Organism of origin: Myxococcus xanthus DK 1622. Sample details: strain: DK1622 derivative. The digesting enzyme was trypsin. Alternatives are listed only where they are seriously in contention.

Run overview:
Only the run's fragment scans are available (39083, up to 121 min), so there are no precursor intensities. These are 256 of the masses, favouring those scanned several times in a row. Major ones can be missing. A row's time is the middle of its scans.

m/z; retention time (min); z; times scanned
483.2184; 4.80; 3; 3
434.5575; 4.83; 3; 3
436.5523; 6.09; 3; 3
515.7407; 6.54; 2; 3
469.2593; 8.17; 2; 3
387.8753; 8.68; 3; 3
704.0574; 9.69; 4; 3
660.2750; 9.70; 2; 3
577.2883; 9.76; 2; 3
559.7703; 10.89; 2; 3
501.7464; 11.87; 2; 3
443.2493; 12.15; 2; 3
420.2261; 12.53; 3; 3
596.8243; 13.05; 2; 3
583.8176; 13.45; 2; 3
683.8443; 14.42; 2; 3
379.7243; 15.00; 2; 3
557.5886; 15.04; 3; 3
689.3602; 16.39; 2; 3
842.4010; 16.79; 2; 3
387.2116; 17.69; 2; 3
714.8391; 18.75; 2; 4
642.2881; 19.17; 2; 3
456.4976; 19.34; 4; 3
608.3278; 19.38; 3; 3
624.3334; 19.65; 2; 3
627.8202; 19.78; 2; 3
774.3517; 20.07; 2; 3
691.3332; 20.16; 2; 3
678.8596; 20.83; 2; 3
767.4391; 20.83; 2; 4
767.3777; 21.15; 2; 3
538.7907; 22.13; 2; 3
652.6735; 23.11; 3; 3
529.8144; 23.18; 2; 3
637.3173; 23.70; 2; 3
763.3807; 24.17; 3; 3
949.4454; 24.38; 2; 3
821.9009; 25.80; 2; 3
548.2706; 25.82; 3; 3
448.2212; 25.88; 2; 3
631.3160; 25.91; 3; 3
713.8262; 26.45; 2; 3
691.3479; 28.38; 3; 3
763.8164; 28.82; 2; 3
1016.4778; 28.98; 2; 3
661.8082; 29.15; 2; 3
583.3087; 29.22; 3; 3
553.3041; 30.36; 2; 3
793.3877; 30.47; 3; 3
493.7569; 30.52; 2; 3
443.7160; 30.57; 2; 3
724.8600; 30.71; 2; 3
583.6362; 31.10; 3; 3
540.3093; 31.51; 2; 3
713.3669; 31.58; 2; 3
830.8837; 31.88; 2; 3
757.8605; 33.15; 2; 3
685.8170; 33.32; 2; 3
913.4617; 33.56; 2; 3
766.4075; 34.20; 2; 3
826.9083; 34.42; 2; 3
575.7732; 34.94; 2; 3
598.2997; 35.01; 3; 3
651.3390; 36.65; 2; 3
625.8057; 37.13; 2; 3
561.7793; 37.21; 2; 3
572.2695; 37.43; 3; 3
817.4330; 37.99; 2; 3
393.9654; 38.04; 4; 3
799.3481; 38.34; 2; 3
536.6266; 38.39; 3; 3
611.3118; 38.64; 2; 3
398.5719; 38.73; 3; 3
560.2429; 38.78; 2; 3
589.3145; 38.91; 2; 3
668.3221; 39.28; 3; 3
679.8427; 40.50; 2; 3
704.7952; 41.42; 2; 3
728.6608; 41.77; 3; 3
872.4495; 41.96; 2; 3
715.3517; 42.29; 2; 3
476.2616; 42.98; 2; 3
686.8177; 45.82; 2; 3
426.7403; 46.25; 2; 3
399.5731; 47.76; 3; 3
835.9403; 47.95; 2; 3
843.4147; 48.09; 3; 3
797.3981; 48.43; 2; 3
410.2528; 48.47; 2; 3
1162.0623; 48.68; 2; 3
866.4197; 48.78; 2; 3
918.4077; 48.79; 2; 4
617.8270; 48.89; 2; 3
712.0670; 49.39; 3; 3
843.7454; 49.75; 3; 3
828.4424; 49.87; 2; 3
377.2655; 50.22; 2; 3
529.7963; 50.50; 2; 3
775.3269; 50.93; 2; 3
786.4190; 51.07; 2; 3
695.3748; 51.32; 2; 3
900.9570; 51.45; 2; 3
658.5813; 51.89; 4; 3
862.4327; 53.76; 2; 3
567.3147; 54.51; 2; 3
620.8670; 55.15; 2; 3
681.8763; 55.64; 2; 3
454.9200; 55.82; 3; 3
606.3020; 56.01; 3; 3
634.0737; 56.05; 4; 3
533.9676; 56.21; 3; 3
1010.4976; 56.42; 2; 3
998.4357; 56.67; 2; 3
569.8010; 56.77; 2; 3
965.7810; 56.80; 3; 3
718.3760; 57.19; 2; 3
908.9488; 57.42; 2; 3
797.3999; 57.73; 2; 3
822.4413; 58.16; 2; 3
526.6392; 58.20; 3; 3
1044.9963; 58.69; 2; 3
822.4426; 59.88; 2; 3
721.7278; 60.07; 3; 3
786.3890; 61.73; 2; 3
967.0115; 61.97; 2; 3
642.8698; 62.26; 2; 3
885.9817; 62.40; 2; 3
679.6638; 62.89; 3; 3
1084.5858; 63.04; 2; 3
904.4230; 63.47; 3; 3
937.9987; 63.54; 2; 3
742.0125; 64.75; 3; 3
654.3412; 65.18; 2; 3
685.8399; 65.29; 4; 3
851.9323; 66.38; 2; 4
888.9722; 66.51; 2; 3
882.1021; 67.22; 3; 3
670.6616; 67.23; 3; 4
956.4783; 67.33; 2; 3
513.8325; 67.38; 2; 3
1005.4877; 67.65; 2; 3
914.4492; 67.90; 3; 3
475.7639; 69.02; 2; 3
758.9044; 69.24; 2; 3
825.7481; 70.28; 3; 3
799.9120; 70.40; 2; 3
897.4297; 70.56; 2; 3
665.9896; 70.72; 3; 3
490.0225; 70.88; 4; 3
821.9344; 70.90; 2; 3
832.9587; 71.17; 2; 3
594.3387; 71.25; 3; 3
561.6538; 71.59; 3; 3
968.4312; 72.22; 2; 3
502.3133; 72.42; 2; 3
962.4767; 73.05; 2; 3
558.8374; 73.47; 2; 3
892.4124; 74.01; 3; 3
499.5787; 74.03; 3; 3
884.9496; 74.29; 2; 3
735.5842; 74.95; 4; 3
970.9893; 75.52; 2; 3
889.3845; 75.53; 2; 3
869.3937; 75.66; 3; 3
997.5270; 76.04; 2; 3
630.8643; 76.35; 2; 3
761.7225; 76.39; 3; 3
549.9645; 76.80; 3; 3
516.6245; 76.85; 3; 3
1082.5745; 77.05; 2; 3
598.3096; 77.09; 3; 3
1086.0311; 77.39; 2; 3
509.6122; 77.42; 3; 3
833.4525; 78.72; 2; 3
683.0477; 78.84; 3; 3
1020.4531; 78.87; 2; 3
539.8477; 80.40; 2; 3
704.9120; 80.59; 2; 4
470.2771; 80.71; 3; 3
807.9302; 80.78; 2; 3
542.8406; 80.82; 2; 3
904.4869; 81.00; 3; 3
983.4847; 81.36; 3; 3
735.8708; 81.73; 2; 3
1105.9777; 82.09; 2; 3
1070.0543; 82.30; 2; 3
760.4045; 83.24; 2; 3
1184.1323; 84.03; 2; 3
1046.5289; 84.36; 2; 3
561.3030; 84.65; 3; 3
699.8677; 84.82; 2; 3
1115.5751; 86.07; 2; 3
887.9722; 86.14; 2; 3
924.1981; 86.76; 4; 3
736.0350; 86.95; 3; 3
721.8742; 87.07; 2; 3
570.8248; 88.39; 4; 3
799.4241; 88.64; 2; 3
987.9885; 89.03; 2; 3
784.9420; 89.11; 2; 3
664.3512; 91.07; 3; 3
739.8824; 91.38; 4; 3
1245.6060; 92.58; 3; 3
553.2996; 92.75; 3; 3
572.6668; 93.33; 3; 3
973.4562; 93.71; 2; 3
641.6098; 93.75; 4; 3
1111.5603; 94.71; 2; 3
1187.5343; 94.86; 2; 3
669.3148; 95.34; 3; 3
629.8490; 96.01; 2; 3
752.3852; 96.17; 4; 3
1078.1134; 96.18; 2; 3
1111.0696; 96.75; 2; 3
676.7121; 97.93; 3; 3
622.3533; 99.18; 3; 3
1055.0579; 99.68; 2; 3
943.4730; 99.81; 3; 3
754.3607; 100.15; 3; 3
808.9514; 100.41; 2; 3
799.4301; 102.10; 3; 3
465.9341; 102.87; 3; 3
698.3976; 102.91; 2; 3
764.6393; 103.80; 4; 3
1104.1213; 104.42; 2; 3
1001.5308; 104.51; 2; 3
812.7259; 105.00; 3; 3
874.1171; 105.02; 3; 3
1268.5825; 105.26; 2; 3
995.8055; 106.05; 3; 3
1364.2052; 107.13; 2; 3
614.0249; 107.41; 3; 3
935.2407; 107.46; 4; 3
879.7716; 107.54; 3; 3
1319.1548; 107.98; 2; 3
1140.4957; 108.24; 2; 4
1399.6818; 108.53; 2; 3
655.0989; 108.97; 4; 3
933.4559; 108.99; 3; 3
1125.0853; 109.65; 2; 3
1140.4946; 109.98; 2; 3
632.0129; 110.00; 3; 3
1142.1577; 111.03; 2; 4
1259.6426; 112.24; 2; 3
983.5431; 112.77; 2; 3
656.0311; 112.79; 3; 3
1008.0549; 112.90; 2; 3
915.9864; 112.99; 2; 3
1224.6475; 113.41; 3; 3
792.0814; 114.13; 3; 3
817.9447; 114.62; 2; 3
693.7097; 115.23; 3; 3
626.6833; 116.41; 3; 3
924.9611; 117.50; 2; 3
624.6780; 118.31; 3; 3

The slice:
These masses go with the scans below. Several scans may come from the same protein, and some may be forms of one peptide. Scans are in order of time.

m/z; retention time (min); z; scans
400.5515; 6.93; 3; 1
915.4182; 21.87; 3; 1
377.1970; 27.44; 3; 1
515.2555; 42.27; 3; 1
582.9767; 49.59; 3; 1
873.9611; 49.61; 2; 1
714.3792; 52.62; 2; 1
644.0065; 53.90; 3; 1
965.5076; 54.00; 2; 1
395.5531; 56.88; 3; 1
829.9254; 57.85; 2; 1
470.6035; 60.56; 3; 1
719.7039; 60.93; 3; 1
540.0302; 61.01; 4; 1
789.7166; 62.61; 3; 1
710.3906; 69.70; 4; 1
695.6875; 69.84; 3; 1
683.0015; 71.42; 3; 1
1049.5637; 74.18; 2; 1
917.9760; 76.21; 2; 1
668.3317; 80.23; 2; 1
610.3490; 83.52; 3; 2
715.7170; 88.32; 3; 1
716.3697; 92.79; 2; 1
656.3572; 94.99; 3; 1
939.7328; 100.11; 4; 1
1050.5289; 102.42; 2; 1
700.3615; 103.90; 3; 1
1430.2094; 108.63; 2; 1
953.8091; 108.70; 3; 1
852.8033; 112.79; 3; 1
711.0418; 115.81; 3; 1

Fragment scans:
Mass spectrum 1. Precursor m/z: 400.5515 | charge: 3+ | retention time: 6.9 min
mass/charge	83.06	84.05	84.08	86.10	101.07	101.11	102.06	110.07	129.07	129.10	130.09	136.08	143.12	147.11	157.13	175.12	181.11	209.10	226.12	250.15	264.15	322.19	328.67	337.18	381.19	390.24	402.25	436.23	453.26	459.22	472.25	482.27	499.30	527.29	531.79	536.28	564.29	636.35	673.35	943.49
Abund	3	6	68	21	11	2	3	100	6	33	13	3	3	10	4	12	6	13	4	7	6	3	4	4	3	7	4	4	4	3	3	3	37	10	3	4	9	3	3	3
Annotated peaks:
m/z 147.11: y1+ +K
m/z 390.24: y4+ +GSV
m/z 527.29: y5+ +H
m/z 264.15: y5++
m/z 943.49: y9+
m/z 472.25: y9++
m/z 459.22: b5+
m/z 673.35: b7+ +TL
m/z 337.18: b7++
m/z 129.10: y1-H2O+
m/z 130.09: y1-NH3+
m/z 328.67: b7-NH3++
m/z 101.11: a1+
m/z 101.07: internal GA-CO
m/z 129.07: internal GA
m/z 381.19: internal HGSV
m/z 84.08: imm. K-NH3
m/z 86.10: imm. L/I
m/z 110.07: imm. H
Peptide call: KGASDTLHGSVK - good
Protein: TonB family protein (MXAN_0821, Q1DE39)
Looks chimeric with: HALNQHPQVR, charge 3, m/z 400.55; its peaks: y1+ 175.12, b2+ 209.10, b3+ 322.19, y3+ 402.25, b4+ 436.23, y4+ 499.30, b5+ 564.29

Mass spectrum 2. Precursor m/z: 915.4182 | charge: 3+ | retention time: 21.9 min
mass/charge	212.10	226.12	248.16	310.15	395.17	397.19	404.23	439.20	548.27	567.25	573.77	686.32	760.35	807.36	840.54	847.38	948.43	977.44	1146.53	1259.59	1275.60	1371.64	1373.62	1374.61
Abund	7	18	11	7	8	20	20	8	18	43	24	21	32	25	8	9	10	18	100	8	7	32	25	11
Annotated peaks:
m/z 248.16: y2+ +TK
m/z 548.27: y5+ +QGD
m/z 760.35: y7+ +PD
m/z 847.38: y8+ +S
m/z 948.43: y9+ +T
m/z 1146.53: y11+ +PT
m/z 573.77: y11++
m/z 1371.64: y14+ +PGA
m/z 686.32: y14++
m/z 807.36: y17++ +GAN
m/z 310.15: b3+ +TAH
m/z 439.20: b4+ +E
m/z 567.25: b5+ +Q
m/z 977.44: b9+
m/z 1373.62: b14+
m/z 212.10: internal NP
m/z 226.12: internal QP
m/z 395.17: internal HEQ
m/z 397.19: internal PGGAN
Peptide call: TAHEQPPESPGGANPGAPTTSPDQGDTK - good
Protein: TolB protein protein (MXAN_2422, Q1D9N1)

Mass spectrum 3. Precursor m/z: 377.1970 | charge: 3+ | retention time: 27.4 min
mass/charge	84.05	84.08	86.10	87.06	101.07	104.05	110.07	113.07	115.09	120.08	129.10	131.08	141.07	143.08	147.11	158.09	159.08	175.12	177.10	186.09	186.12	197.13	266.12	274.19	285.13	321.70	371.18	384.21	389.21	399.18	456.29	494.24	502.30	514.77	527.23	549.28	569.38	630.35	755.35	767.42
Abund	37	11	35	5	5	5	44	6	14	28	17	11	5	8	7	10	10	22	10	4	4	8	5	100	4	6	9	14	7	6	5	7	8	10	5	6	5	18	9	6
Annotated peaks:
m/z 175.12: y1+ +R
m/z 274.19: y2+ +V
m/z 389.21: y3+ +D
m/z 502.30: y4+ +L
m/z 630.35: y5+ +Q
m/z 767.42: y6+ +H
m/z 384.21: y6++
m/z 514.77: y9++ +GGF
m/z 159.08: b2+ +TG
m/z 371.18: b7++
m/z 158.09: y1-NH3+
m/z 141.07: b2-H2O+
m/z 131.08: a2+
m/z 266.12: internal HQ
m/z 285.13: internal FH
m/z 399.18: internal GGFH
m/z 494.24: internal HQLD
m/z 84.05: imm. Q-NH3
m/z 86.10: imm. L/I
m/z 101.07: imm. Q
m/z 110.07: imm. H
m/z 120.08: imm. F
Peptide call: TGGFHQLDVR - firm
Protein: TonB family protein (MXAN_0821, Q1DE39)

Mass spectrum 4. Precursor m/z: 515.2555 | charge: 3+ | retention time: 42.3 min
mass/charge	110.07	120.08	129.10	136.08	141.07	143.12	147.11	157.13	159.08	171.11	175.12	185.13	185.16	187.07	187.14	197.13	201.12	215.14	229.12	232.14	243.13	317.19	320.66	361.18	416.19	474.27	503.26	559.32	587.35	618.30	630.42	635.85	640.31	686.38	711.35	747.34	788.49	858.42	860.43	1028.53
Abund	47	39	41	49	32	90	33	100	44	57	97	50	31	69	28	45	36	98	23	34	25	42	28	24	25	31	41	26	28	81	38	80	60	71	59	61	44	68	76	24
Annotated peaks:
m/z 175.12: y1+ +R
m/z 317.19: y3+ +AA
m/z 503.26: y5+ +AD
m/z 640.31: y6+ +H
m/z 320.66: y6++
m/z 711.35: y7+ +A
m/z 858.42: y8+ +F
m/z 1028.53: y10+ +GL
m/z 185.13: b2+ +LA
m/z 157.13: a2+
m/z 110.07: imm. H
m/z 120.08: imm. F
Peptide call: LADSEGLFAHADAAR - firm
Protein: Histidinol dehydrogenase (hisD, Q1D4L9)

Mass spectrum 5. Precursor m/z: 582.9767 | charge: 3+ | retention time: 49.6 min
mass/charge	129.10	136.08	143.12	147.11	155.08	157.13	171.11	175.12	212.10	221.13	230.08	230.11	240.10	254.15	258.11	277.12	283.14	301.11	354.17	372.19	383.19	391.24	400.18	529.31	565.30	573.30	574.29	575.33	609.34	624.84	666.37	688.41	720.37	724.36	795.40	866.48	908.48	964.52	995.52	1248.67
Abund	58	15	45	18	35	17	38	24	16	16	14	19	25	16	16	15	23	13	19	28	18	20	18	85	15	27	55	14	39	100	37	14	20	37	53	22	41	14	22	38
Annotated peaks:
m/z 175.12: y1+ +R
m/z 529.31: y5+
m/z 666.37: y6+ +H
m/z 866.48: y8+ +SL
m/z 995.52: y9+ +E
m/z 1248.67: y12+ +PGV
m/z 624.84: y12++
m/z 171.11: b2+ +VA
m/z 400.18: b5+ +GDG
m/z 143.12: a2+
m/z 372.19: a5+
m/z 230.08: internal GDG
m/z 254.15: internal GVP
m/z 301.11: internal AGDG
m/z 383.19: internal PGVE
Peptide call: VAGDGVPGVESLHPISGR - good
Protein: TolB protein protein (MXAN_2422, Q1D9N1)

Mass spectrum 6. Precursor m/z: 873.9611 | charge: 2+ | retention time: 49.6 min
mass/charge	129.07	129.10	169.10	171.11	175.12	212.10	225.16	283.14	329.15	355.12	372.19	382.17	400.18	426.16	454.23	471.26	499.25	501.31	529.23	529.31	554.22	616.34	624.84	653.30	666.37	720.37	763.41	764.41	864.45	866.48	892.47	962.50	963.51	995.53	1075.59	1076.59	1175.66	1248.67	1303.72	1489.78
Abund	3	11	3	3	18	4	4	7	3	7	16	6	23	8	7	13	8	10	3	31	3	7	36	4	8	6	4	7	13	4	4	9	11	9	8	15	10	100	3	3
Same neutral mass as scan 5, at another charge and at about the same time. The peaks in common include scan 5's b5+, y1+, y5+, y6+, y8+, y9+, y12+ and y12++.
Annotated peaks:
m/z 175.12: y1+ +R
m/z 529.31: y5+
m/z 666.37: y6+ +H
m/z 866.48: y8+ +SL
m/z 995.53: y9+ +E
m/z 1248.67: y12+ +PGV
m/z 624.84: y12++
m/z 171.11: b2+ +VA
m/z 400.18: b5+ +GDG
m/z 499.25: b6+ +V
m/z 382.17: b5-H2O+
m/z 372.19: a5+
m/z 471.26: a6+
m/z 129.07: internal AG
m/z 329.15: internal GDGV
Peptide call: VAGDGVPGVESLHPISGR - good
Protein: TolB protein protein (MXAN_2422, Q1D9N1)

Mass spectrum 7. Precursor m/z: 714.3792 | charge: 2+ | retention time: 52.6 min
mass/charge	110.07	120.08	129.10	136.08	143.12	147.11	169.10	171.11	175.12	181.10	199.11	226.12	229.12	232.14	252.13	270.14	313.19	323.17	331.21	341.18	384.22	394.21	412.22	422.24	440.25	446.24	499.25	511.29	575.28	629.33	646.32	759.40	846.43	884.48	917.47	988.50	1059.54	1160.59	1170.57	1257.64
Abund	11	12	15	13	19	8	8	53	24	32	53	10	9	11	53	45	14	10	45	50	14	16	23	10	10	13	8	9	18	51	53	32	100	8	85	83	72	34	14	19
Annotated peaks:
m/z 175.12: y1+ +R
m/z 232.14: y2+ +G
m/z 331.21: y3+ +V
m/z 446.24: y4+ +D
m/z 575.28: y5+ +E
m/z 646.32: y6+ +A
m/z 759.40: y7+ +L
m/z 846.43: y8+ +S
m/z 917.47: y9+ +A
m/z 988.50: y10+ +A
m/z 1059.54: y11+ +A
m/z 1160.59: y12+ +T
m/z 1257.64: y13+ +P
m/z 629.33: y13++
m/z 171.11: b2+ +VA
m/z 440.25: b5+ +PTA
m/z 511.29: b6+ +A
m/z 422.24: b5-H2O+
m/z 143.12: a2+
m/z 169.10: internal AP
m/z 181.10: internal PT-H2O
m/z 199.11: internal PT
m/z 252.13: internal APT-H2O
m/z 270.14: internal APT
m/z 341.18: internal APTA
m/z 412.22: internal PTAAA
m/z 499.25: internal PTAAAS
Peptide call: VAPTAAASLAEDVGR - firm
Protein: Histidinol dehydrogenase (hisD, Q1D4L9)

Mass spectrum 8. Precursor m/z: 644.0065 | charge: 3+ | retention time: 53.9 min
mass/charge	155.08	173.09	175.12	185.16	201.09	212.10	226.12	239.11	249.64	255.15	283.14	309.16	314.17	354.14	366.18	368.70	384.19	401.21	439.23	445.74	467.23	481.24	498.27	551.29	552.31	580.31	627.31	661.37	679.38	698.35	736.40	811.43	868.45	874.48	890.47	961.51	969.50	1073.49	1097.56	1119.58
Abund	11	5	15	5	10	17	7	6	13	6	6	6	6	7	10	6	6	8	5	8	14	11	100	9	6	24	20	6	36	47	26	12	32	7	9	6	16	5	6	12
Annotated peaks:
m/z 175.12: y1+ +R
m/z 401.21: y3+ +PE
m/z 498.27: y4+ +P
m/z 249.64: y4++
m/z 627.31: y5+ +E
m/z 698.35: y6+ +A
m/z 811.43: y7+ +L
m/z 868.45: y8+ +G
m/z 969.50: y9+ +T
m/z 1097.56: y11+ +GA
m/z 239.11: b2+ +HT
m/z 354.14: b3+ +D
m/z 467.23: b4+ +I
m/z 580.31: b5+ +L
m/z 679.38: b6+ +V
m/z 736.40: b7+ +G
m/z 368.70: b7++
m/z 890.47: b9+ +PG
m/z 445.74: b9++
m/z 961.51: b10+ +A
m/z 1119.58: b12+ +TG
m/z 384.19: y3-NH3+
m/z 481.24: y4-NH3+
m/z 661.37: b6-H2O+
m/z 551.29: b12-H2O++
m/z 439.23: a4+
m/z 552.31: a5+
m/z 155.08: internal GP
m/z 173.09: internal AT
m/z 201.09: internal AE
m/z 212.10: internal GPG
m/z 226.12: internal PGA
m/z 283.14: internal GPGA
m/z 314.17: internal LAE
Peptide call: HTDILVGPGATGLAEPPER - firm
Protein: TolB protein protein (MXAN_2422, Q1D9N1)

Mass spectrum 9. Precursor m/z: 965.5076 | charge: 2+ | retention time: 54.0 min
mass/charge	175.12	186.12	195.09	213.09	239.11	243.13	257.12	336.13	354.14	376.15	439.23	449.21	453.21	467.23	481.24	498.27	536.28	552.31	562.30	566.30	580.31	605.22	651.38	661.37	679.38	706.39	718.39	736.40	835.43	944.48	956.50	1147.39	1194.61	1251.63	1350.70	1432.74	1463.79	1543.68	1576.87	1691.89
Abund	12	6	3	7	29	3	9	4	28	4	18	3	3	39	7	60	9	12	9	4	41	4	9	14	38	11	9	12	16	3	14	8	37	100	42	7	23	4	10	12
Same neutral mass as scan 8, at another charge and at about the same time. Shared peaks include scan 8's b2+, b3+, b4+, b5+, b6+, b7+, y1+ and y4+.
Annotated peaks:
m/z 175.12: y1+ +R
m/z 498.27: y4+ +PPE
m/z 1194.61: y12+
m/z 1251.63: y13+ +G
m/z 1350.70: y14+ +V
m/z 1463.79: y15+ +L
m/z 1576.87: y16+ +I
m/z 1691.89: y17+ +D
m/z 239.11: b2+ +HT
m/z 354.14: b3+ +D
m/z 467.23: b4+ +I
m/z 580.31: b5+ +L
m/z 679.38: b6+ +V
m/z 736.40: b7+ +G
m/z 1432.74: b15+
m/z 481.24: y4-NH3+
m/z 336.13: b3-H2O+
m/z 449.21: b4-H2O+
m/z 562.30: b5-H2O+
m/z 661.37: b6-H2O+
m/z 718.39: b7-H2O+
m/z 439.23: a4+
m/z 552.31: a5+
m/z 651.38: a6+
m/z 956.50: prec-H2O++
Peptide call: HTDILVGPGATGLAEPPER - good
Protein: TolB protein protein (MXAN_2422, Q1D9N1)

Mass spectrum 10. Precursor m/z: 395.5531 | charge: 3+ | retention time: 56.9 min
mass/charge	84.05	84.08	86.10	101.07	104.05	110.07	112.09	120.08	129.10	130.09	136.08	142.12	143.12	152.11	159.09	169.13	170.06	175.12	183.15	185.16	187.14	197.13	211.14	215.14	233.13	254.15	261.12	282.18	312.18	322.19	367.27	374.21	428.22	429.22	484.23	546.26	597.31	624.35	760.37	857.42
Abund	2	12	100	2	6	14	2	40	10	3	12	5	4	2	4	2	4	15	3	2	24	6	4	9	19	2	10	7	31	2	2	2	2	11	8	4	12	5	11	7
Annotated peaks:
m/z 175.12: y1+ +R
m/z 312.18: y2+ +H
m/z 484.23: y4+ +GD
m/z 597.31: y5+ +L
m/z 760.37: y6+ +Y
m/z 857.42: y7+ +P
m/z 429.22: y7++
m/z 215.14: b2+ +LT
m/z 197.13: b2-H2O+
m/z 187.14: a2+
m/z 183.15: internal LP-CO
m/z 211.14: internal LP
m/z 233.13: internal PY-CO
m/z 261.12: internal PY
m/z 374.21: internal LPY
m/z 86.10: imm. L/I
m/z 110.07: imm. H
m/z 112.09: imm. R-NH3
m/z 136.08: imm. Y
Peptide call: LTLPYLGDHR - firm
Protein: TolB protein protein (MXAN_2422, Q1D9N1)

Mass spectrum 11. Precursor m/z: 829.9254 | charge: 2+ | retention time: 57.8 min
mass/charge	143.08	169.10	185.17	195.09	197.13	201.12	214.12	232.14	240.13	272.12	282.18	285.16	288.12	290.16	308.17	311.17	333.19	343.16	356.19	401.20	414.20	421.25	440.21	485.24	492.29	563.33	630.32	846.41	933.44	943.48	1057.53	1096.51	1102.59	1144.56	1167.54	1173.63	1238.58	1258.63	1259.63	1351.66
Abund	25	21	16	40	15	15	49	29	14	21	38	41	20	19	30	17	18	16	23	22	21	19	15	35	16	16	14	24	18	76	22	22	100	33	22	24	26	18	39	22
Annotated peaks:
m/z 232.14: y2+ +GR
m/z 846.41: y8+
m/z 933.44: y9+ +S
m/z 1096.51: y10+ +Y
m/z 1167.54: y11+ +A
m/z 1238.58: y12+ +A
m/z 1351.66: y13+ +L
m/z 195.09: b2+ +HG
m/z 308.17: b3+ +L
m/z 421.25: b4+ +L
m/z 492.29: b5+ +A
m/z 563.33: b6+ +A
m/z 290.16: b3-H2O+
Peptide call: HGLLAAYSPAFSPDGR - good
Protein: TolB protein protein (MXAN_2422, Q1D9N1)

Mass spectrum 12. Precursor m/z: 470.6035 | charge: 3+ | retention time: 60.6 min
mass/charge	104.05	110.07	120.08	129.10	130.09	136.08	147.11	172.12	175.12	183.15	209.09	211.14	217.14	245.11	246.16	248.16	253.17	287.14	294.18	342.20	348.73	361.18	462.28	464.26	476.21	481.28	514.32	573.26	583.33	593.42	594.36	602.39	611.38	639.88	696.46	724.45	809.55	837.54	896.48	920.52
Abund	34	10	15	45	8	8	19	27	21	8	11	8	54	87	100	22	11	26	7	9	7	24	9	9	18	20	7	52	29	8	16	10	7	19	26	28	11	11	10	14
Annotated peaks:
m/z 175.12: y1+ +R
m/z 246.16: y2+ +A
m/z 361.18: y3+ +D
m/z 476.21: y4+ +D
m/z 573.26: y5+ +P
m/z 287.14: y5++
m/z 896.48: y8+ +PLL
m/z 639.88: y11++ +ILR
m/z 514.32: b4+
m/z 611.38: b5+ +P
m/z 724.45: b6+ +L
m/z 837.54: b7+ +L
m/z 217.14: a2+
m/z 696.46: a6+
m/z 809.55: a7+
m/z 183.15: internal PL-CO
m/z 211.14: internal PL
m/z 104.05: imm. M
Peptide call: MILRPLLPDDAR - firm
Protein: Acetyltransferase, GNAT family (MXAN_3661, Q1D675)

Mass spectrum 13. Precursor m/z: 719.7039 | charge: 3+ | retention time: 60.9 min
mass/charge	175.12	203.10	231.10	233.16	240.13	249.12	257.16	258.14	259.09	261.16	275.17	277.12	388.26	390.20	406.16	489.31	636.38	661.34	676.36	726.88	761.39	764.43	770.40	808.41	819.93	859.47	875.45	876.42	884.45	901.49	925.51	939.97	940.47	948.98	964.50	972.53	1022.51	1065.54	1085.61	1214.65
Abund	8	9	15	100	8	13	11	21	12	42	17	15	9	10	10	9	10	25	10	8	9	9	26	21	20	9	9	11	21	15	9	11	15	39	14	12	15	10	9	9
Annotated peaks:
m/z 275.17: y2+ +QK
m/z 388.26: y3+ +I
m/z 489.31: y4+ +T
m/z 636.38: y5+ +F
m/z 764.43: y6+ +Q
m/z 901.49: y7+ +H
m/z 972.53: y8+ +A
m/z 1085.61: y9+ +L
m/z 1214.65: y10+ +E
m/z 676.36: y11++ +H
m/z 726.88: y12++ +T
m/z 770.40: y13++ +S
m/z 819.93: y14++ +V
m/z 884.45: y15++ +E
m/z 948.98: y16++ +E
m/z 1022.51: y17++ +F
m/z 261.16: b2+ +LF
m/z 390.20: b3+ +E
m/z 257.16: y2-H2O+
m/z 258.14: y2-NH3+
m/z 761.39: y13-H2O++
m/z 875.45: y15-H2O++
m/z 939.97: y16-H2O++
m/z 876.42: b15-H2O++
m/z 233.16: a2+
m/z 231.10: internal EE-CO
m/z 249.12: internal FT
m/z 259.09: internal EE
m/z 277.12: internal FE
m/z 406.16: internal FEE
m/z 940.47: y16-H2O++ isotope
Peptide call: LFEEVSTHELAHQFTIQK - firm
Protein: TolB protein protein (MXAN_2422, Q1D9N1)

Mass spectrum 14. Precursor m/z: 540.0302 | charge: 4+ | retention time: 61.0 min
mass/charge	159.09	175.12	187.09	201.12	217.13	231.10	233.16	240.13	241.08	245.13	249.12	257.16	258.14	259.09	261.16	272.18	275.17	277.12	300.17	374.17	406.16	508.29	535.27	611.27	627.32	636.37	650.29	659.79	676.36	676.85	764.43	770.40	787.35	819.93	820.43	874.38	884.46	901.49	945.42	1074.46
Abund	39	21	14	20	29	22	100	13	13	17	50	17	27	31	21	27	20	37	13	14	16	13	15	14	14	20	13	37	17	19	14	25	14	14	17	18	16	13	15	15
The same neutral mass as scan 13, at another charge and at about the same time. The peaks in common include that scan's y2+, y5+, y6+, y7+, y11++, y13++, y14++ and y15++.
Annotated peaks:
m/z 275.17: y2+ +QK
m/z 636.37: y5+ +FTI
m/z 764.43: y6+ +Q
m/z 901.49: y7+ +H
m/z 676.36: y11++
m/z 770.40: y13++ +ST
m/z 819.93: y14++ +V
m/z 884.46: y15++ +E
m/z 261.16: b2+ +LF
m/z 257.16: y2-H2O+
m/z 258.14: y2-NH3+
m/z 233.16: a2+
m/z 406.16: internal FEE
m/z 820.43: y14++ isotope
Peptide call: LFEEVSTHELAHQFTIQK - firm
Protein: TolB protein protein (MXAN_2422, Q1D9N1)

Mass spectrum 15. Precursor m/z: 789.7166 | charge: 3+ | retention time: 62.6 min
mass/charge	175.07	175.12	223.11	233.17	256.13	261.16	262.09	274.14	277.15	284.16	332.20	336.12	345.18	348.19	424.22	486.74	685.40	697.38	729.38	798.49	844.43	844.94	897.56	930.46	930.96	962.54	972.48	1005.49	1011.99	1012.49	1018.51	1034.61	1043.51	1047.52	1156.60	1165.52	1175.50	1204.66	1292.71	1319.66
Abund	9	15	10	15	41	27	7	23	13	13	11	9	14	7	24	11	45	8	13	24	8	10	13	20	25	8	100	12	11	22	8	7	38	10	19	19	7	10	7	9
Annotated peaks:
m/z 175.12: y1+ +R
m/z 685.40: y7+
m/z 798.49: y8+ +L
m/z 897.56: y9+ +V
m/z 1034.61: y10+ +H
m/z 1292.71: y13+ +GSN
m/z 697.38: y14++ +T
m/z 844.43: y16++ +YM
m/z 930.46: y18++ +GD
m/z 1011.99: y19++ +Y
m/z 1047.52: y20++ +A
m/z 175.07: b2+ +SS
m/z 274.14: b3+ +V
m/z 345.18: b4+ +A
m/z 256.13: b3-H2O+
m/z 336.12: internal YGD
m/z 844.94: y16++ isotope
m/z 930.96: y18++ isotope
m/z 1012.49: y19++ isotope
Peptide call: SSVAYGDYMTGSNHVLPTAGLAR - firm
Protein: Histidinol dehydrogenase (hisD, Q1D4L9)

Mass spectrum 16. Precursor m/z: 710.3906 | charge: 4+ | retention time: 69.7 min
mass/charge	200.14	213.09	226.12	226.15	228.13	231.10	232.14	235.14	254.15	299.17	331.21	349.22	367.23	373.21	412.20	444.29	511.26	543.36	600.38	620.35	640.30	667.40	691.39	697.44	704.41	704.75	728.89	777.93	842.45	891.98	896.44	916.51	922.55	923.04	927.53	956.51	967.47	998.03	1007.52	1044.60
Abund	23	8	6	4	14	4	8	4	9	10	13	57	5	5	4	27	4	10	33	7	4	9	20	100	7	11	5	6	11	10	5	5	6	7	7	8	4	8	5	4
Annotated peaks:
m/z 232.14: y2+ +GR
m/z 331.21: y3+ +V
m/z 444.29: y4+ +L
m/z 543.36: y5+ +V
m/z 600.38: y6+ +G
m/z 697.44: y7+ +P
m/z 349.22: y7++
m/z 927.53: y9+ +TE
m/z 228.13: b2+ +NI
m/z 299.17: b3+ +A
m/z 620.35: b6+ +LAH
m/z 691.39: b7+ +A
m/z 916.51: b9+ +PQ
m/z 1044.60: b10+ +K
m/z 777.93: b14++
m/z 842.45: b15++ +E
m/z 891.98: b16++ +V
m/z 956.51: b17++ +E
m/z 998.03: b18-H2O++
m/z 200.14: a2+
m/z 213.09: internal ET-H2O
m/z 226.12: internal PQ
m/z 226.15: internal KP
m/z 231.10: internal ET
m/z 254.15: internal PGV
m/z 367.23: internal PGVL
m/z 412.20: internal PQW
m/z 511.26: internal PQWV
Peptide call: NIALAHAPQKPQWVEVETEPGVLVGR - firm
Protein: Histidinol dehydrogenase (hisD, Q1D4L9)

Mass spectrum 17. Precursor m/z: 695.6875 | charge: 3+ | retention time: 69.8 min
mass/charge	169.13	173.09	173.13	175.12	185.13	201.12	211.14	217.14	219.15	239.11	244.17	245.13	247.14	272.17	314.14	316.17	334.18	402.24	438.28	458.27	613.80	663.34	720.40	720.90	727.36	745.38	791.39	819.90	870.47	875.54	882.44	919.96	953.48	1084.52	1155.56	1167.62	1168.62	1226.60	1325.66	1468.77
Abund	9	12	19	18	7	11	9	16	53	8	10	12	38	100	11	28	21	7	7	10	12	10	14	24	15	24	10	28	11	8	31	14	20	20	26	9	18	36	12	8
Annotated peaks:
m/z 175.12: y1+ +R
m/z 272.17: y2+ +P
m/z 458.27: y4+ +SV
m/z 745.38: y7+ +GTE
m/z 882.44: y8+ +H
m/z 953.48: y9+ +A
m/z 1084.52: y10+ +M
m/z 1155.56: y11+ +A
m/z 1226.60: y12+ +A
m/z 613.80: y12++
m/z 1325.66: y13+ +V
m/z 663.34: y13++
m/z 727.36: y15++ +GA
m/z 791.39: y17++ +GA
m/z 819.90: y18++ +G
m/z 919.96: y20++ +SL
m/z 247.14: b2+ +VF
m/z 334.18: b3+ +S
m/z 316.17: b3-H2O+
m/z 219.15: a2+
m/z 173.13: internal SL-CO
m/z 201.12: internal SL
Peptide call: VFSLGGAGAVAAMAHGTESVPR - firm
Protein: Histidinol dehydrogenase (hisD, Q1D4L9)

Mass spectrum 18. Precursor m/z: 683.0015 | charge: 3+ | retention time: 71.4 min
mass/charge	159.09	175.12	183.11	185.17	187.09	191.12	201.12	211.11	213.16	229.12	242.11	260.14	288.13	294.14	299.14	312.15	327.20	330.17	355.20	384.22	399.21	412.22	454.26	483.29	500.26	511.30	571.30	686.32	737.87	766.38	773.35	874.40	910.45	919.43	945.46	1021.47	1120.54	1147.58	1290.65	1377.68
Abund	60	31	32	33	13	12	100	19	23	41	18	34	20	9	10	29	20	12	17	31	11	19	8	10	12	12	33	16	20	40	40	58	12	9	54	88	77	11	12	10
Annotated peaks:
m/z 175.12: y1+ +R
m/z 399.21: y3+ +SH
m/z 500.26: y4+ +T
m/z 571.30: y5+ +A
m/z 686.32: y6+ +D
m/z 773.35: y7+ +S
m/z 874.40: y8+ +T
m/z 1021.47: y9+ +F
m/z 1120.54: y10+ +V
m/z 1290.65: y12+ +GI
m/z 1377.68: y13+ +S
m/z 737.87: y14++ +P
m/z 766.38: y15++ +G
m/z 229.12: b2+ +EV
m/z 330.17: b3+ +T
m/z 211.11: b2-H2O+
m/z 312.15: b3-H2O+
m/z 201.12: a2+
m/z 185.17: internal IV-CO
m/z 213.16: internal IV
m/z 242.11: internal GPS
m/z 260.14: internal TW-CO
m/z 288.13: internal TW
m/z 299.14: internal GPSG
m/z 355.20: internal PSGI
m/z 454.26: internal PSGIV
m/z 159.09: imm. W
Peptide call: EVTWGPSGIVFTSDATSHR - good
Protein: TolB protein protein (MXAN_2422, Q1D9N1)

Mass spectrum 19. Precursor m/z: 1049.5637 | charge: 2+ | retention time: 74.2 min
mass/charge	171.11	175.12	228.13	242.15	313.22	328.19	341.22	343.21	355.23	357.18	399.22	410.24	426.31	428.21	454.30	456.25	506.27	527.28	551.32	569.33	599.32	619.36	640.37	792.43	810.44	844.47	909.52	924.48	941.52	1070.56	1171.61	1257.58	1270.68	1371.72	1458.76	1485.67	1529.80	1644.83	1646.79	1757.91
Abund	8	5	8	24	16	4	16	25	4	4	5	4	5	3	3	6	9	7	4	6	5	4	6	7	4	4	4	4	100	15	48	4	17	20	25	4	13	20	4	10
Annotated peaks:
m/z 175.12: y1+ +R
m/z 343.21: y3+ +PA
m/z 506.27: y4+ +Y
m/z 619.36: y5+ +L
m/z 844.47: y7+ +PQ
m/z 941.52: y8+ +P
m/z 1070.56: y9+ +E
m/z 1171.61: y10+ +T
m/z 1270.68: y11+ +V
m/z 1371.72: y12+ +T
m/z 1458.76: y13+ +S
m/z 1529.80: y14+ +A
m/z 1644.83: y15+ +D
m/z 1757.91: y16+ +L
m/z 171.11: b2+ +LG
m/z 242.15: b3+ +A
m/z 341.22: b4+ +V
m/z 454.30: b5+ +L
m/z 569.33: b6+ +D
m/z 640.37: b7+ +A
m/z 924.48: y8-NH3+
m/z 551.32: b6-H2O+
m/z 810.44: b9-H2O+
m/z 313.22: a4+
m/z 426.31: a5+
m/z 228.13: internal GAV
m/z 328.19: internal VLD
m/z 399.22: internal AVLD
m/z 599.32: internal PPQLY
Peptide call: LGAVLDASTVTEPPQLYPAR - firm
Protein: 28 kDa outer membrane protein (MXAN_7203, Q1CWA7)

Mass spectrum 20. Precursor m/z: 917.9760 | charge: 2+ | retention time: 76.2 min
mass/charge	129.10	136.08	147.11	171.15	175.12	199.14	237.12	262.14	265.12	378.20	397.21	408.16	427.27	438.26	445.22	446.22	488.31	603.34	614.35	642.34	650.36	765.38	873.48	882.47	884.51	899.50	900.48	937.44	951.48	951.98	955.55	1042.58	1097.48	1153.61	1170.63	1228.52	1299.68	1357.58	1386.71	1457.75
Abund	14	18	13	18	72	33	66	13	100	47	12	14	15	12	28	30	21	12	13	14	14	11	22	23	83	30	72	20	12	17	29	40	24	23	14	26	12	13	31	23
Annotated peaks:
m/z 147.11: y1+ +K
m/z 262.14: y2+ +D
m/z 488.31: y4+ +LL
m/z 603.34: y5+ +D
m/z 884.51: y8+ +PAL
m/z 955.55: y9+ +A
m/z 1042.58: y10+ +S
m/z 1170.63: y11+ +Q
m/z 1299.68: y12+ +E
m/z 1386.71: y13+ +S
m/z 1457.75: y14+ +A
m/z 265.12: b2+ +TY
m/z 378.20: b3+ +L
m/z 129.10: y1-H2O+
m/z 1153.61: y11-NH3+
m/z 237.12: a2+
m/z 397.21: internal PALD
m/z 136.08: imm. Y
Peptide call: TYLASEQSAPALDLLDK - firm
Protein: TolB protein protein (MXAN_2422, Q1D9N1)

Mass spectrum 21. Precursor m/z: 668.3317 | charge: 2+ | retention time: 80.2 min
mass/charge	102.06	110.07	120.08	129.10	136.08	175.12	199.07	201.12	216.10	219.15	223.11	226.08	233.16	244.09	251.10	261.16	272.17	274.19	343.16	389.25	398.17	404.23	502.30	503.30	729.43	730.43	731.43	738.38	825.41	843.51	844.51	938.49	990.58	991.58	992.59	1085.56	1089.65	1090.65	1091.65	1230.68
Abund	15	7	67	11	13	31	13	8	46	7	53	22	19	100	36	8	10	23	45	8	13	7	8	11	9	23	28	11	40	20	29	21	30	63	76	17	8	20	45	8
Annotated peaks:
m/z 175.12: y1+ +R
m/z 389.25: y3+ +TL
m/z 738.38: y6+ +SFD
m/z 825.41: y7+ +S
m/z 938.49: y8+ +L
m/z 1085.56: y9+ +F
m/z 251.10: b2+ +SY
m/z 398.17: b3+ +F
m/z 223.11: a2+
m/z 120.08: imm. F
m/z 136.08: imm. Y
Peptide call: SYFLSSFDTLR - firm
Protein: TolB protein protein (MXAN_2422, Q1D9N1)

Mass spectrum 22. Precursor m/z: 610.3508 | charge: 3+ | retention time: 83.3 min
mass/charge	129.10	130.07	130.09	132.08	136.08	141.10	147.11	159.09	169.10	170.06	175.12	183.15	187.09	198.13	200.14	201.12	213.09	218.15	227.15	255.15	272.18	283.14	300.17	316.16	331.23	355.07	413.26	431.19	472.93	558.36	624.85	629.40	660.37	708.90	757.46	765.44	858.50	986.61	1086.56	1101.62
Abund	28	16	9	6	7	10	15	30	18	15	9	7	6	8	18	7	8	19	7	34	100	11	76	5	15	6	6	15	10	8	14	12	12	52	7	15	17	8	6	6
Annotated peaks:
m/z 147.11: y1+ +K
m/z 218.15: y2+ +A
m/z 331.23: y3+ +L
m/z 558.36: y6+ +AGV
m/z 629.40: y7+ +A
m/z 757.46: y8+ +Q
m/z 858.50: y9+ +T
m/z 986.61: y10+ +K
m/z 624.85: y12++ +FD
m/z 660.37: y13++ +A
m/z 708.90: y14++ +P
m/z 472.93: y14+++
m/z 765.44: y15++ +L
m/z 300.17: b2+ +WL
m/z 413.26: b3+ +L
m/z 129.10: y1-H2O+
m/z 130.09: y1-NH3+
m/z 201.12: y2-NH3+
m/z 272.18: a2+
m/z 141.10: internal PA-CO
m/z 169.10: internal PA
m/z 316.16: internal PAF
m/z 431.19: internal PAFD
m/z 159.09: imm. W
Peptide call: WLLPAFDKTQAAGVLAK - firm
Protein: PBS lyase HEAT-like repeat protein (MXAN_2805, Q1D8K1)

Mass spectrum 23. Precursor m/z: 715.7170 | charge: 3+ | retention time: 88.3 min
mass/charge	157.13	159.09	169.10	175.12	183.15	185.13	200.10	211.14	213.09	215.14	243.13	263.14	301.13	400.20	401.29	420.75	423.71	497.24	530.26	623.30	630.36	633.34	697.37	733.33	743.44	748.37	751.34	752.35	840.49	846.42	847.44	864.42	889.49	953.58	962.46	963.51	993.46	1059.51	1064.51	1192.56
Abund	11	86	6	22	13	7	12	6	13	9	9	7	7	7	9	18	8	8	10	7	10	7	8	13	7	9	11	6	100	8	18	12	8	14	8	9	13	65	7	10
Annotated peaks:
m/z 175.12: y1+ +R
m/z 401.29: y3+ +II
m/z 630.36: y5+ +ND
m/z 743.44: y6+ +L
m/z 840.49: y7+ +P
m/z 420.75: y7++
m/z 953.58: y8+ +L
m/z 301.13: b2+ +HY
m/z 400.20: b3+ +V
m/z 751.34: b6+ +YST
m/z 864.42: b7+ +L
m/z 993.46: b8+ +E
m/z 497.24: b8++
m/z 1064.51: b9+ +A
m/z 1192.56: b10+ +Q
m/z 733.33: b6-H2O+
m/z 846.42: b7-H2O+
m/z 423.71: b7-H2O++
m/z 183.15: internal LP-CO
m/z 200.10: internal AQ
m/z 211.14: internal LP
m/z 215.14: internal TL
m/z 243.13: internal LE
m/z 263.14: internal YV
Peptide call: HYVYSTLEAQLPLNDIIR - firm
Protein: TolB protein protein (MXAN_2422, Q1D9N1)

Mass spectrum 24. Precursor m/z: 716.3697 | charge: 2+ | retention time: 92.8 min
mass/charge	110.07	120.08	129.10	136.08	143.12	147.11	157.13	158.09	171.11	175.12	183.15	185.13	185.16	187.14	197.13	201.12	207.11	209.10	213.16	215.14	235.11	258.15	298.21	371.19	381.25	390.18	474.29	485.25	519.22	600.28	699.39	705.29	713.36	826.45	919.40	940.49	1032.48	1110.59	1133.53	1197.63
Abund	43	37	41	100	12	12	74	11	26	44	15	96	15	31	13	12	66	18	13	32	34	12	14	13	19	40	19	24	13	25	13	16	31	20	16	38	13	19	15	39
Annotated peaks:
m/z 175.12: y1+ +R
m/z 485.25: y3+ +FY
m/z 600.28: y4+ +D
m/z 713.36: y5+ +L
m/z 826.45: y6+ +L
m/z 940.49: y7+ +N
m/z 1110.59: y9+ +GL
m/z 1197.63: y10+ +S
m/z 235.11: b2+ +AY
m/z 158.09: y1-NH3+
m/z 207.11: a2+
m/z 143.12: internal GL-CO
m/z 171.11: internal GL
m/z 258.15: internal SGL
m/z 120.08: imm. F
m/z 136.08: imm. Y
Peptide call: AYSGLNLLDFYR - firm
Protein: Histidinol dehydrogenase (hisD, Q1D4L9)

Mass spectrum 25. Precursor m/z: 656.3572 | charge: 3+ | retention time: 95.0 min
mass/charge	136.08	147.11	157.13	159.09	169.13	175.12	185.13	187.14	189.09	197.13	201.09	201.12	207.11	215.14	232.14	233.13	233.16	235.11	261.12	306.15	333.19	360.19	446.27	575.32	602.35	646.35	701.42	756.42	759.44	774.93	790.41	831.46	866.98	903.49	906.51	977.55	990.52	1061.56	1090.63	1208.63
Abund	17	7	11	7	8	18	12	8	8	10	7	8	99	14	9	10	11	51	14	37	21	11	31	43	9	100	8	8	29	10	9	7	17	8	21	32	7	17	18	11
Annotated peaks:
m/z 175.12: y1+ +R
m/z 232.14: y2+ +G
m/z 333.19: y3+ +T
m/z 446.27: y4+ +I
m/z 575.32: y5+ +E
m/z 646.35: y6+ +A
m/z 759.44: y7+ +I
m/z 906.51: y8+ +F
m/z 977.55: y9+ +A
m/z 1090.63: y10+ +L
m/z 774.93: y14++
m/z 831.46: y15++ +L
m/z 866.98: y16++ +A
m/z 235.11: b2+ +SF
m/z 306.15: b3+ +A
m/z 990.52: b9+
m/z 1061.56: b10+ +A
m/z 1208.63: b11+ +F
m/z 207.11: a2+
m/z 157.13: internal AL-CO
m/z 185.13: internal AL
m/z 187.14: internal LT-CO
m/z 197.13: internal LT-H2O
m/z 201.09: internal AE
m/z 215.14: internal LT
Peptide call: SFALTNDKLAFIAEITGR - firm
Protein: TolB protein protein (MXAN_2422, Q1D9N1)

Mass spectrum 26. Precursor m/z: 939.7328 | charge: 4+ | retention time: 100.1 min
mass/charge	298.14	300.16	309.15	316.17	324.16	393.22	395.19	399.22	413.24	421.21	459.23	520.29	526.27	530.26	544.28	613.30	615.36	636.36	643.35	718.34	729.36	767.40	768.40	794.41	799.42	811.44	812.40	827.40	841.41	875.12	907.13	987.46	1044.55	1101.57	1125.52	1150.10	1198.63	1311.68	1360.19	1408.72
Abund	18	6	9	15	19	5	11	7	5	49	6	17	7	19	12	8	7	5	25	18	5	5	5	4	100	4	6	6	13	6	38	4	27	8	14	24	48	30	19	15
Annotated peaks:
m/z 520.29: y4+
m/z 812.40: y6+ +YE
m/z 1125.52: y9+ +AQN
m/z 1044.55: y18++
m/z 1101.57: y19++ +N
m/z 1150.10: y20++ +P
m/z 1198.63: y21++ +P
m/z 799.42: y21+++
m/z 1311.68: y23++ +PE
m/z 1360.19: y24++ +P
m/z 907.13: y24+++
m/z 1408.72: y25++ +P
m/z 316.17: b3+ +MLA
m/z 544.28: b5+ +LD
m/z 643.35: b6+ +V
m/z 811.44: b8+ +PA
m/z 526.27: b5-H2O+
m/z 615.36: a6+
m/z 298.14: internal PAE
m/z 300.16: internal ALD
m/z 309.15: internal PPN
m/z 324.16: internal EPP
m/z 395.19: internal PAEP
m/z 399.22: internal ALDV
m/z 413.24: internal LALD
m/z 421.21: internal EPPP
Peptide call: MLALDVPAEPPPEPPNPLAVRPLTDAQNYEPFTR - good
Protein: TolB protein protein (MXAN_2422, Q1D9N1)

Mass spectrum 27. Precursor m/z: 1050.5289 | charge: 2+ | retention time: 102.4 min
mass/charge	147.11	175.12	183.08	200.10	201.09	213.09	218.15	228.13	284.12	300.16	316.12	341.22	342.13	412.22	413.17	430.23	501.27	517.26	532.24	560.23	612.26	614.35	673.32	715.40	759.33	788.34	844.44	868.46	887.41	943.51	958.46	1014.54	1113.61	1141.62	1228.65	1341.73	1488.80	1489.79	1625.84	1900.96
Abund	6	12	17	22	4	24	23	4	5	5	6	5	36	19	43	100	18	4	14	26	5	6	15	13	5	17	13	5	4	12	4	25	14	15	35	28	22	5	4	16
Annotated peaks:
m/z 147.11: y1+ +K
m/z 218.15: y2+ +A
m/z 430.23: y4+ +PN[Deamidated]
m/z 501.27: y5+ +A
m/z 614.35: y6+ +L
m/z 715.40: y7+ +T
m/z 844.44: y8+ +E
m/z 943.51: y9+ +V
m/z 1014.54: y10+ +A
m/z 1113.61: y11+ +V
m/z 1228.65: y12+ +D
m/z 1341.73: y13+ +I
m/z 1488.80: y14+ +F
m/z 1900.96: y18+
m/z 200.10: b2+ +AQ
m/z 612.26: b6+
m/z 759.33: b7+ +F
m/z 412.22: y4-H2O+
m/z 183.08: b2-NH3+
m/z 201.09: internal EA
m/z 213.09: internal PD
m/z 284.12: internal APN[Deamidated]
m/z 300.16: internal AVE
m/z 316.12: internal DEA
m/z 342.13: internal PDE
m/z 413.17: internal PDEA
m/z 560.23: internal PDEAF
m/z 673.32: internal PDEAFI
Peptide call: AQPDEAFIDVAVETLAPN[Deamidated]AK - firm
Protein: 28 kDa outer membrane protein (MXAN_7203, Q1CWA7)

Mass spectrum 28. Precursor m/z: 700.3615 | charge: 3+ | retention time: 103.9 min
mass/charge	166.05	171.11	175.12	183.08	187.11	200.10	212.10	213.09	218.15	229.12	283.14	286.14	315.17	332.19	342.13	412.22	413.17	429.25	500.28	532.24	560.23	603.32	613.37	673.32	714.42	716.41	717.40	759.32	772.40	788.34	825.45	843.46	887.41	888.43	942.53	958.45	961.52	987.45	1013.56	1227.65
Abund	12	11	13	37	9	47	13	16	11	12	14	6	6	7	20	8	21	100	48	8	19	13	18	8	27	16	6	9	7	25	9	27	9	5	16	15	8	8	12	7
Against scan 27, this peptide measures about 0.98 Da lighter. The peaks in common include scan 27's b2+, b7+ and y2+. Moved by the same mass: that scan's y4+ to 429.25, y5+ to 500.28, y6+ to 613.37, y7+ to 714.42, y8+ to 843.46.
Annotated peaks:
m/z 218.15: y2+ +AK
m/z 332.19: y3+ +N
m/z 429.25: y4+ +P
m/z 500.28: y5+ +A
m/z 613.37: y6+ +L
m/z 714.42: y7+ +T
m/z 843.46: y8+ +E
m/z 942.53: y9+ +V
m/z 1013.56: y10+ +A
m/z 1227.65: y12+ +DV
m/z 200.10: b2+ +AQ
m/z 759.32: b7+
m/z 987.45: b9+ +ID
m/z 315.17: y3-NH3+
m/z 412.22: y4-NH3+
m/z 825.45: y8-H2O+
m/z 183.08: b2-NH3+
m/z 171.11: internal VA
m/z 212.10: internal PN
m/z 213.09: internal PD
m/z 229.12: internal ID
m/z 283.14: internal APN
m/z 286.14: internal DVA
m/z 342.13: internal PDE
m/z 413.17: internal PDEA
m/z 560.23: internal PDEAF
m/z 673.32: internal PDEAFI
Peptide call: AQPDEAFIDVAVETLAPNAK - firm
Protein: 28 kDa outer membrane protein (MXAN_7203, Q1CWA7)

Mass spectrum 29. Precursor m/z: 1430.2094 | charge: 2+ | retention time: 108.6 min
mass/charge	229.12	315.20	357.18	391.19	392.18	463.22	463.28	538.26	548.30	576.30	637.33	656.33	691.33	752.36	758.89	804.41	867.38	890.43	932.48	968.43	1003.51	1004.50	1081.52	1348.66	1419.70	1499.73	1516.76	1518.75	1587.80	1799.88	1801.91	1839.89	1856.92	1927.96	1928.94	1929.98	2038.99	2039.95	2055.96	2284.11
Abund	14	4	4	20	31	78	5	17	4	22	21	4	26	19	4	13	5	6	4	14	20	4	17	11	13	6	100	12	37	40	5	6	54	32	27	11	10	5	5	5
Annotated peaks:
m/z 391.19: y3+ +SER
m/z 538.26: y4+ +F
m/z 637.33: y5+ +V
m/z 752.36: y6+ +D
m/z 867.38: y7+ +D
m/z 968.43: y8+ +T
m/z 1081.52: y9+ +L
m/z 1419.70: y12+ +PLQ
m/z 1516.76: y13+ +P
m/z 758.89: y13++
m/z 1587.80: y14+ +A
m/z 1799.88: y16+ +PD
m/z 1856.92: y17+ +G
m/z 1927.96: y18+ +A
m/z 2284.11: y21+ +DLQ
m/z 229.12: b2+ +DI
m/z 392.18: b3+ +Y
m/z 463.22: b4+ +A
m/z 576.30: b5+ +I
m/z 691.33: b6+ +D
m/z 804.41: b7+ +L
m/z 1003.51: b9+ +QA
m/z 1499.73: y13-NH3+
m/z 1839.89: y17-NH3+
m/z 357.18: internal DLQ
Peptide call: DIYAIDLQAGPDAPPLQLTDDVFSER - firm
Protein: TolB protein protein (MXAN_2422, Q1D9N1)

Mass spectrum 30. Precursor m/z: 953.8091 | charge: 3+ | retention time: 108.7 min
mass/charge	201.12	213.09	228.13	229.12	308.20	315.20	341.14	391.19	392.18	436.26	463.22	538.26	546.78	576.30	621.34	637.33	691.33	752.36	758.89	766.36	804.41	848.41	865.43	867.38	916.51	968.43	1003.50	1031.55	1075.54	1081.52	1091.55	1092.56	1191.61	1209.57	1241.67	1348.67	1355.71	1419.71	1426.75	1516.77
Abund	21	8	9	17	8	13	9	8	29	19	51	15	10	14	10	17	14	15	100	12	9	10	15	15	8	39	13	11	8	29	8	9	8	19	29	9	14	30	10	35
Same neutral mass as scan 29, at another charge and at about the same time. Recurring here: that scan's y5+, y6+, y7+, y8+, y9+, y12+, y13+ and y13++.
Annotated peaks:
m/z 391.19: y3+ +SER
m/z 538.26: y4+ +F
m/z 637.33: y5+ +V
m/z 752.36: y6+ +D
m/z 867.38: y7+ +D
m/z 968.43: y8+ +T
m/z 1081.52: y9+ +L
m/z 1209.57: y10+ +Q
m/z 1419.71: y12+ +PL
m/z 1516.77: y13+ +P
m/z 758.89: y13++
m/z 229.12: b2+ +DI
m/z 392.18: b3+ +Y
m/z 463.22: b4+ +A
m/z 576.30: b5+ +I
m/z 691.33: b6+ +D
m/z 804.41: b7+ +L
m/z 1003.50: b9+ +QA
m/z 201.12: a2+
m/z 213.09: internal PD
m/z 308.20: internal PPL
m/z 341.14: internal AGPD
m/z 436.26: internal PPLQ
Peptide call: DIYAIDLQAGPDAPPLQLTDDVFSER - firm
Protein: TolB protein protein (MXAN_2422, Q1D9N1)

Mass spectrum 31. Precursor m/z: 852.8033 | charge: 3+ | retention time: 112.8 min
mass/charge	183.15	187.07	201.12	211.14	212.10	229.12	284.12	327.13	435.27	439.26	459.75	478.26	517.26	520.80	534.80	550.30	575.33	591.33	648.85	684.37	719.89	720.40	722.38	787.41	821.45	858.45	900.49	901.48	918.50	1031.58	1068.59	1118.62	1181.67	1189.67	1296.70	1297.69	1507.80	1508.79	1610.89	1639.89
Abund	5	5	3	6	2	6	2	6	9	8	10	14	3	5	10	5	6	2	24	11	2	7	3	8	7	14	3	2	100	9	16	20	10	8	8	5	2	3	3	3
Annotated peaks:
m/z 435.27: y3+ +LFR
m/z 550.30: y4+ +D
m/z 720.40: y6+ +GL
m/z 821.45: y7+ +T
m/z 918.50: y8+ +P
m/z 459.75: y8++
m/z 1031.58: y9+ +L
m/z 1118.62: y10+ +S
m/z 1189.67: y11+ +A
m/z 575.33: b5+
m/z 787.41: b7+ +PD
m/z 858.45: b8+ +A
m/z 478.26: b9++ +P
m/z 1068.59: b10+ +I
m/z 534.80: b10++
m/z 1181.67: b11+ +L
m/z 591.33: b11++
m/z 1296.70: b12+ +D
m/z 648.85: b12++
m/z 684.37: b13++ +A
m/z 719.89: b14++ +A
m/z 900.49: y8-H2O+
m/z 901.48: y8-NH3+
m/z 1507.80: b15-H2O+
m/z 1508.79: b15-NH3+
m/z 183.15: internal PI-CO
m/z 187.07: internal DA
m/z 201.12: internal SL
m/z 211.14: internal PI
m/z 229.12: internal LD
m/z 284.12: internal PDA
m/z 439.26: internal PILD
Peptide call: FGLTRPDAPILDAASLPTGLDLFR - firm
Protein: Myxococcus xanthus double-CXXCG motif paralogous family (MXAN_7410, Q1CVQ7)

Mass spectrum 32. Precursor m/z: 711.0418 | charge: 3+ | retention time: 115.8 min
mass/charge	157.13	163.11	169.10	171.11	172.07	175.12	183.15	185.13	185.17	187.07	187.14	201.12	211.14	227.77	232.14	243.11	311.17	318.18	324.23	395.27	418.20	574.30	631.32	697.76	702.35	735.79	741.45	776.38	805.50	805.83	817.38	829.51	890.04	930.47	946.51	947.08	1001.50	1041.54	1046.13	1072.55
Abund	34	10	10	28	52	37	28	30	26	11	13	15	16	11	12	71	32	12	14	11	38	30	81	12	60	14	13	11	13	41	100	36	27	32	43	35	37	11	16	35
Annotated peaks:
m/z 175.12: y1+ +R
m/z 232.14: y2+ +G
m/z 418.20: y4+ +GE
m/z 574.30: y6+ +GV
m/z 631.32: y7+ +G
m/z 702.35: y8+ +A
m/z 817.38: y9+ +D
m/z 930.47: y10+ +I
m/z 1001.50: y11+ +A
m/z 1072.55: y12+ +A
m/z 171.11: b2+ +VA
m/z 318.18: b3+ +F
m/z 157.13: internal AI-CO
m/z 185.13: internal AI
m/z 187.07: internal DA
m/z 201.12: internal LS
Peptide call: VAFLSDLEAIAAIDAGGVGEGR - firm
Protein: TolB protein protein (MXAN_2422, Q1D9N1)

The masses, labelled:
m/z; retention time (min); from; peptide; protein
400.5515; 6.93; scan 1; KGASDTLHGSVK; TonB family protein (Q1DE39)
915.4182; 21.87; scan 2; TAHEQPPESPGGANPGAPTTSPDQGDTK; TolB protein protein (Q1D9N1)
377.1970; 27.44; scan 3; TGGFHQLDVR; TonB family protein (Q1DE39)
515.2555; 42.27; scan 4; LADSEGLFAHADAAR; hisD
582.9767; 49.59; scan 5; VAGDGVPGVESLHPISGR; TolB protein protein (Q1D9N1)
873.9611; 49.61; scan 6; VAGDGVPGVESLHPISGR; TolB protein protein (Q1D9N1)
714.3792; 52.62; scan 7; VAPTAAASLAEDVGR; hisD
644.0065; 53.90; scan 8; HTDILVGPGATGLAEPPER; TolB protein protein (Q1D9N1)
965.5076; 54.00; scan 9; HTDILVGPGATGLAEPPER; TolB protein protein (Q1D9N1)
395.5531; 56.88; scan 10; LTLPYLGDHR; TolB protein protein (Q1D9N1)
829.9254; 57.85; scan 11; HGLLAAYSPAFSPDGR; TolB protein protein (Q1D9N1)
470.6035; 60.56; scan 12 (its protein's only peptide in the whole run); MILRPLLPDDAR; Acetyltransferase, GNAT family (Q1D675) (rests on one peptide)
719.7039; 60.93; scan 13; LFEEVSTHELAHQFTIQK; TolB protein protein (Q1D9N1)
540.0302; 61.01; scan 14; LFEEVSTHELAHQFTIQK; TolB protein protein (Q1D9N1)
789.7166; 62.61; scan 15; SSVAYGDYMTGSNHVLPTAGLAR; hisD
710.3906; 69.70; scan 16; NIALAHAPQKPQWVEVETEPGVLVGR; hisD
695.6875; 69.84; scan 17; VFSLGGAGAVAAMAHGTESVPR; hisD
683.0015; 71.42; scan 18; EVTWGPSGIVFTSDATSHR; TolB protein protein (Q1D9N1)
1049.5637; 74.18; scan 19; LGAVLDASTVTEPPQLYPAR; 28 kDa outer membrane protein (Q1CWA7)
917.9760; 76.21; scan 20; TYLASEQSAPALDLLDK; TolB protein protein (Q1D9N1)
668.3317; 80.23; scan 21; SYFLSSFDTLR; TolB protein protein (Q1D9N1)
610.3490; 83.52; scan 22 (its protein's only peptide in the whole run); WLLPAFDKTQAAGVLAK; PBS lyase HEAT-like repeat protein (Q1D8K1) (rests on one peptide)
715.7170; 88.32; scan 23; HYVYSTLEAQLPLNDIIR; TolB protein protein (Q1D9N1)
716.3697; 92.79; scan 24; AYSGLNLLDFYR; hisD
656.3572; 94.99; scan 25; SFALTNDKLAFIAEITGR; TolB protein protein (Q1D9N1)
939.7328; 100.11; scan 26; MLALDVPAEPPPEPPNPLAVRPLTDAQNYEPFTR; TolB protein protein (Q1D9N1)
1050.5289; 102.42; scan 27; AQPDEAFIDVAVETLAPN[Deamidated]AK; 28 kDa outer membrane protein (Q1CWA7)
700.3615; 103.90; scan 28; AQPDEAFIDVAVETLAPNAK; 28 kDa outer membrane protein (Q1CWA7)
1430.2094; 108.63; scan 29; DIYAIDLQAGPDAPPLQLTDDVFSER; TolB protein protein (Q1D9N1)
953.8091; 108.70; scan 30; DIYAIDLQAGPDAPPLQLTDDVFSER; TolB protein protein (Q1D9N1)
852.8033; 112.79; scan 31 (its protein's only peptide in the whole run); FGLTRPDAPILDAASLPTGLDLFR; Myxococcus xanthus double-CXXCG motif paralogous family (Q1CVQ7) (rests on one peptide)
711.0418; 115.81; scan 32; VAFLSDLEAIAAIDAGGVGEGR; TolB protein protein (Q1D9N1)

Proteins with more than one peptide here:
- Scans 1 and 3: 2 peptides of TonB family protein (MXAN_0821, Q1DE39). These scans cover residues 362-373 and 854-863 of its 920 residues.
- Scans 2, 5, 6, 8, 9, 10, 11, 13, 14, 18, 20, 21, 23, 25, 26, 29, 30 and 32: 14 peptides of TolB protein protein (MXAN_2422, Q1D9N1). These scans cover residues 47-93, 306-333, 477-493, 538-573, 626-641, 655-699, 797-830, 1069-1079 and 1093-1132 of its 1225 residues.
- Scans 4, 7, 15, 16, 17 and 24: 6 peptides of Histidinol dehydrogenase (hisD, Q1D4L9). These scans cover residues 100-125, 191-212, 362-396 and 403-432 of its 437 residues.
- Scans 19, 27 and 28: 2 peptides of 28 kDa outer membrane protein (MXAN_7203, Q1CWA7). These scans cover residues 52-71 and 195-214 of its 248 residues.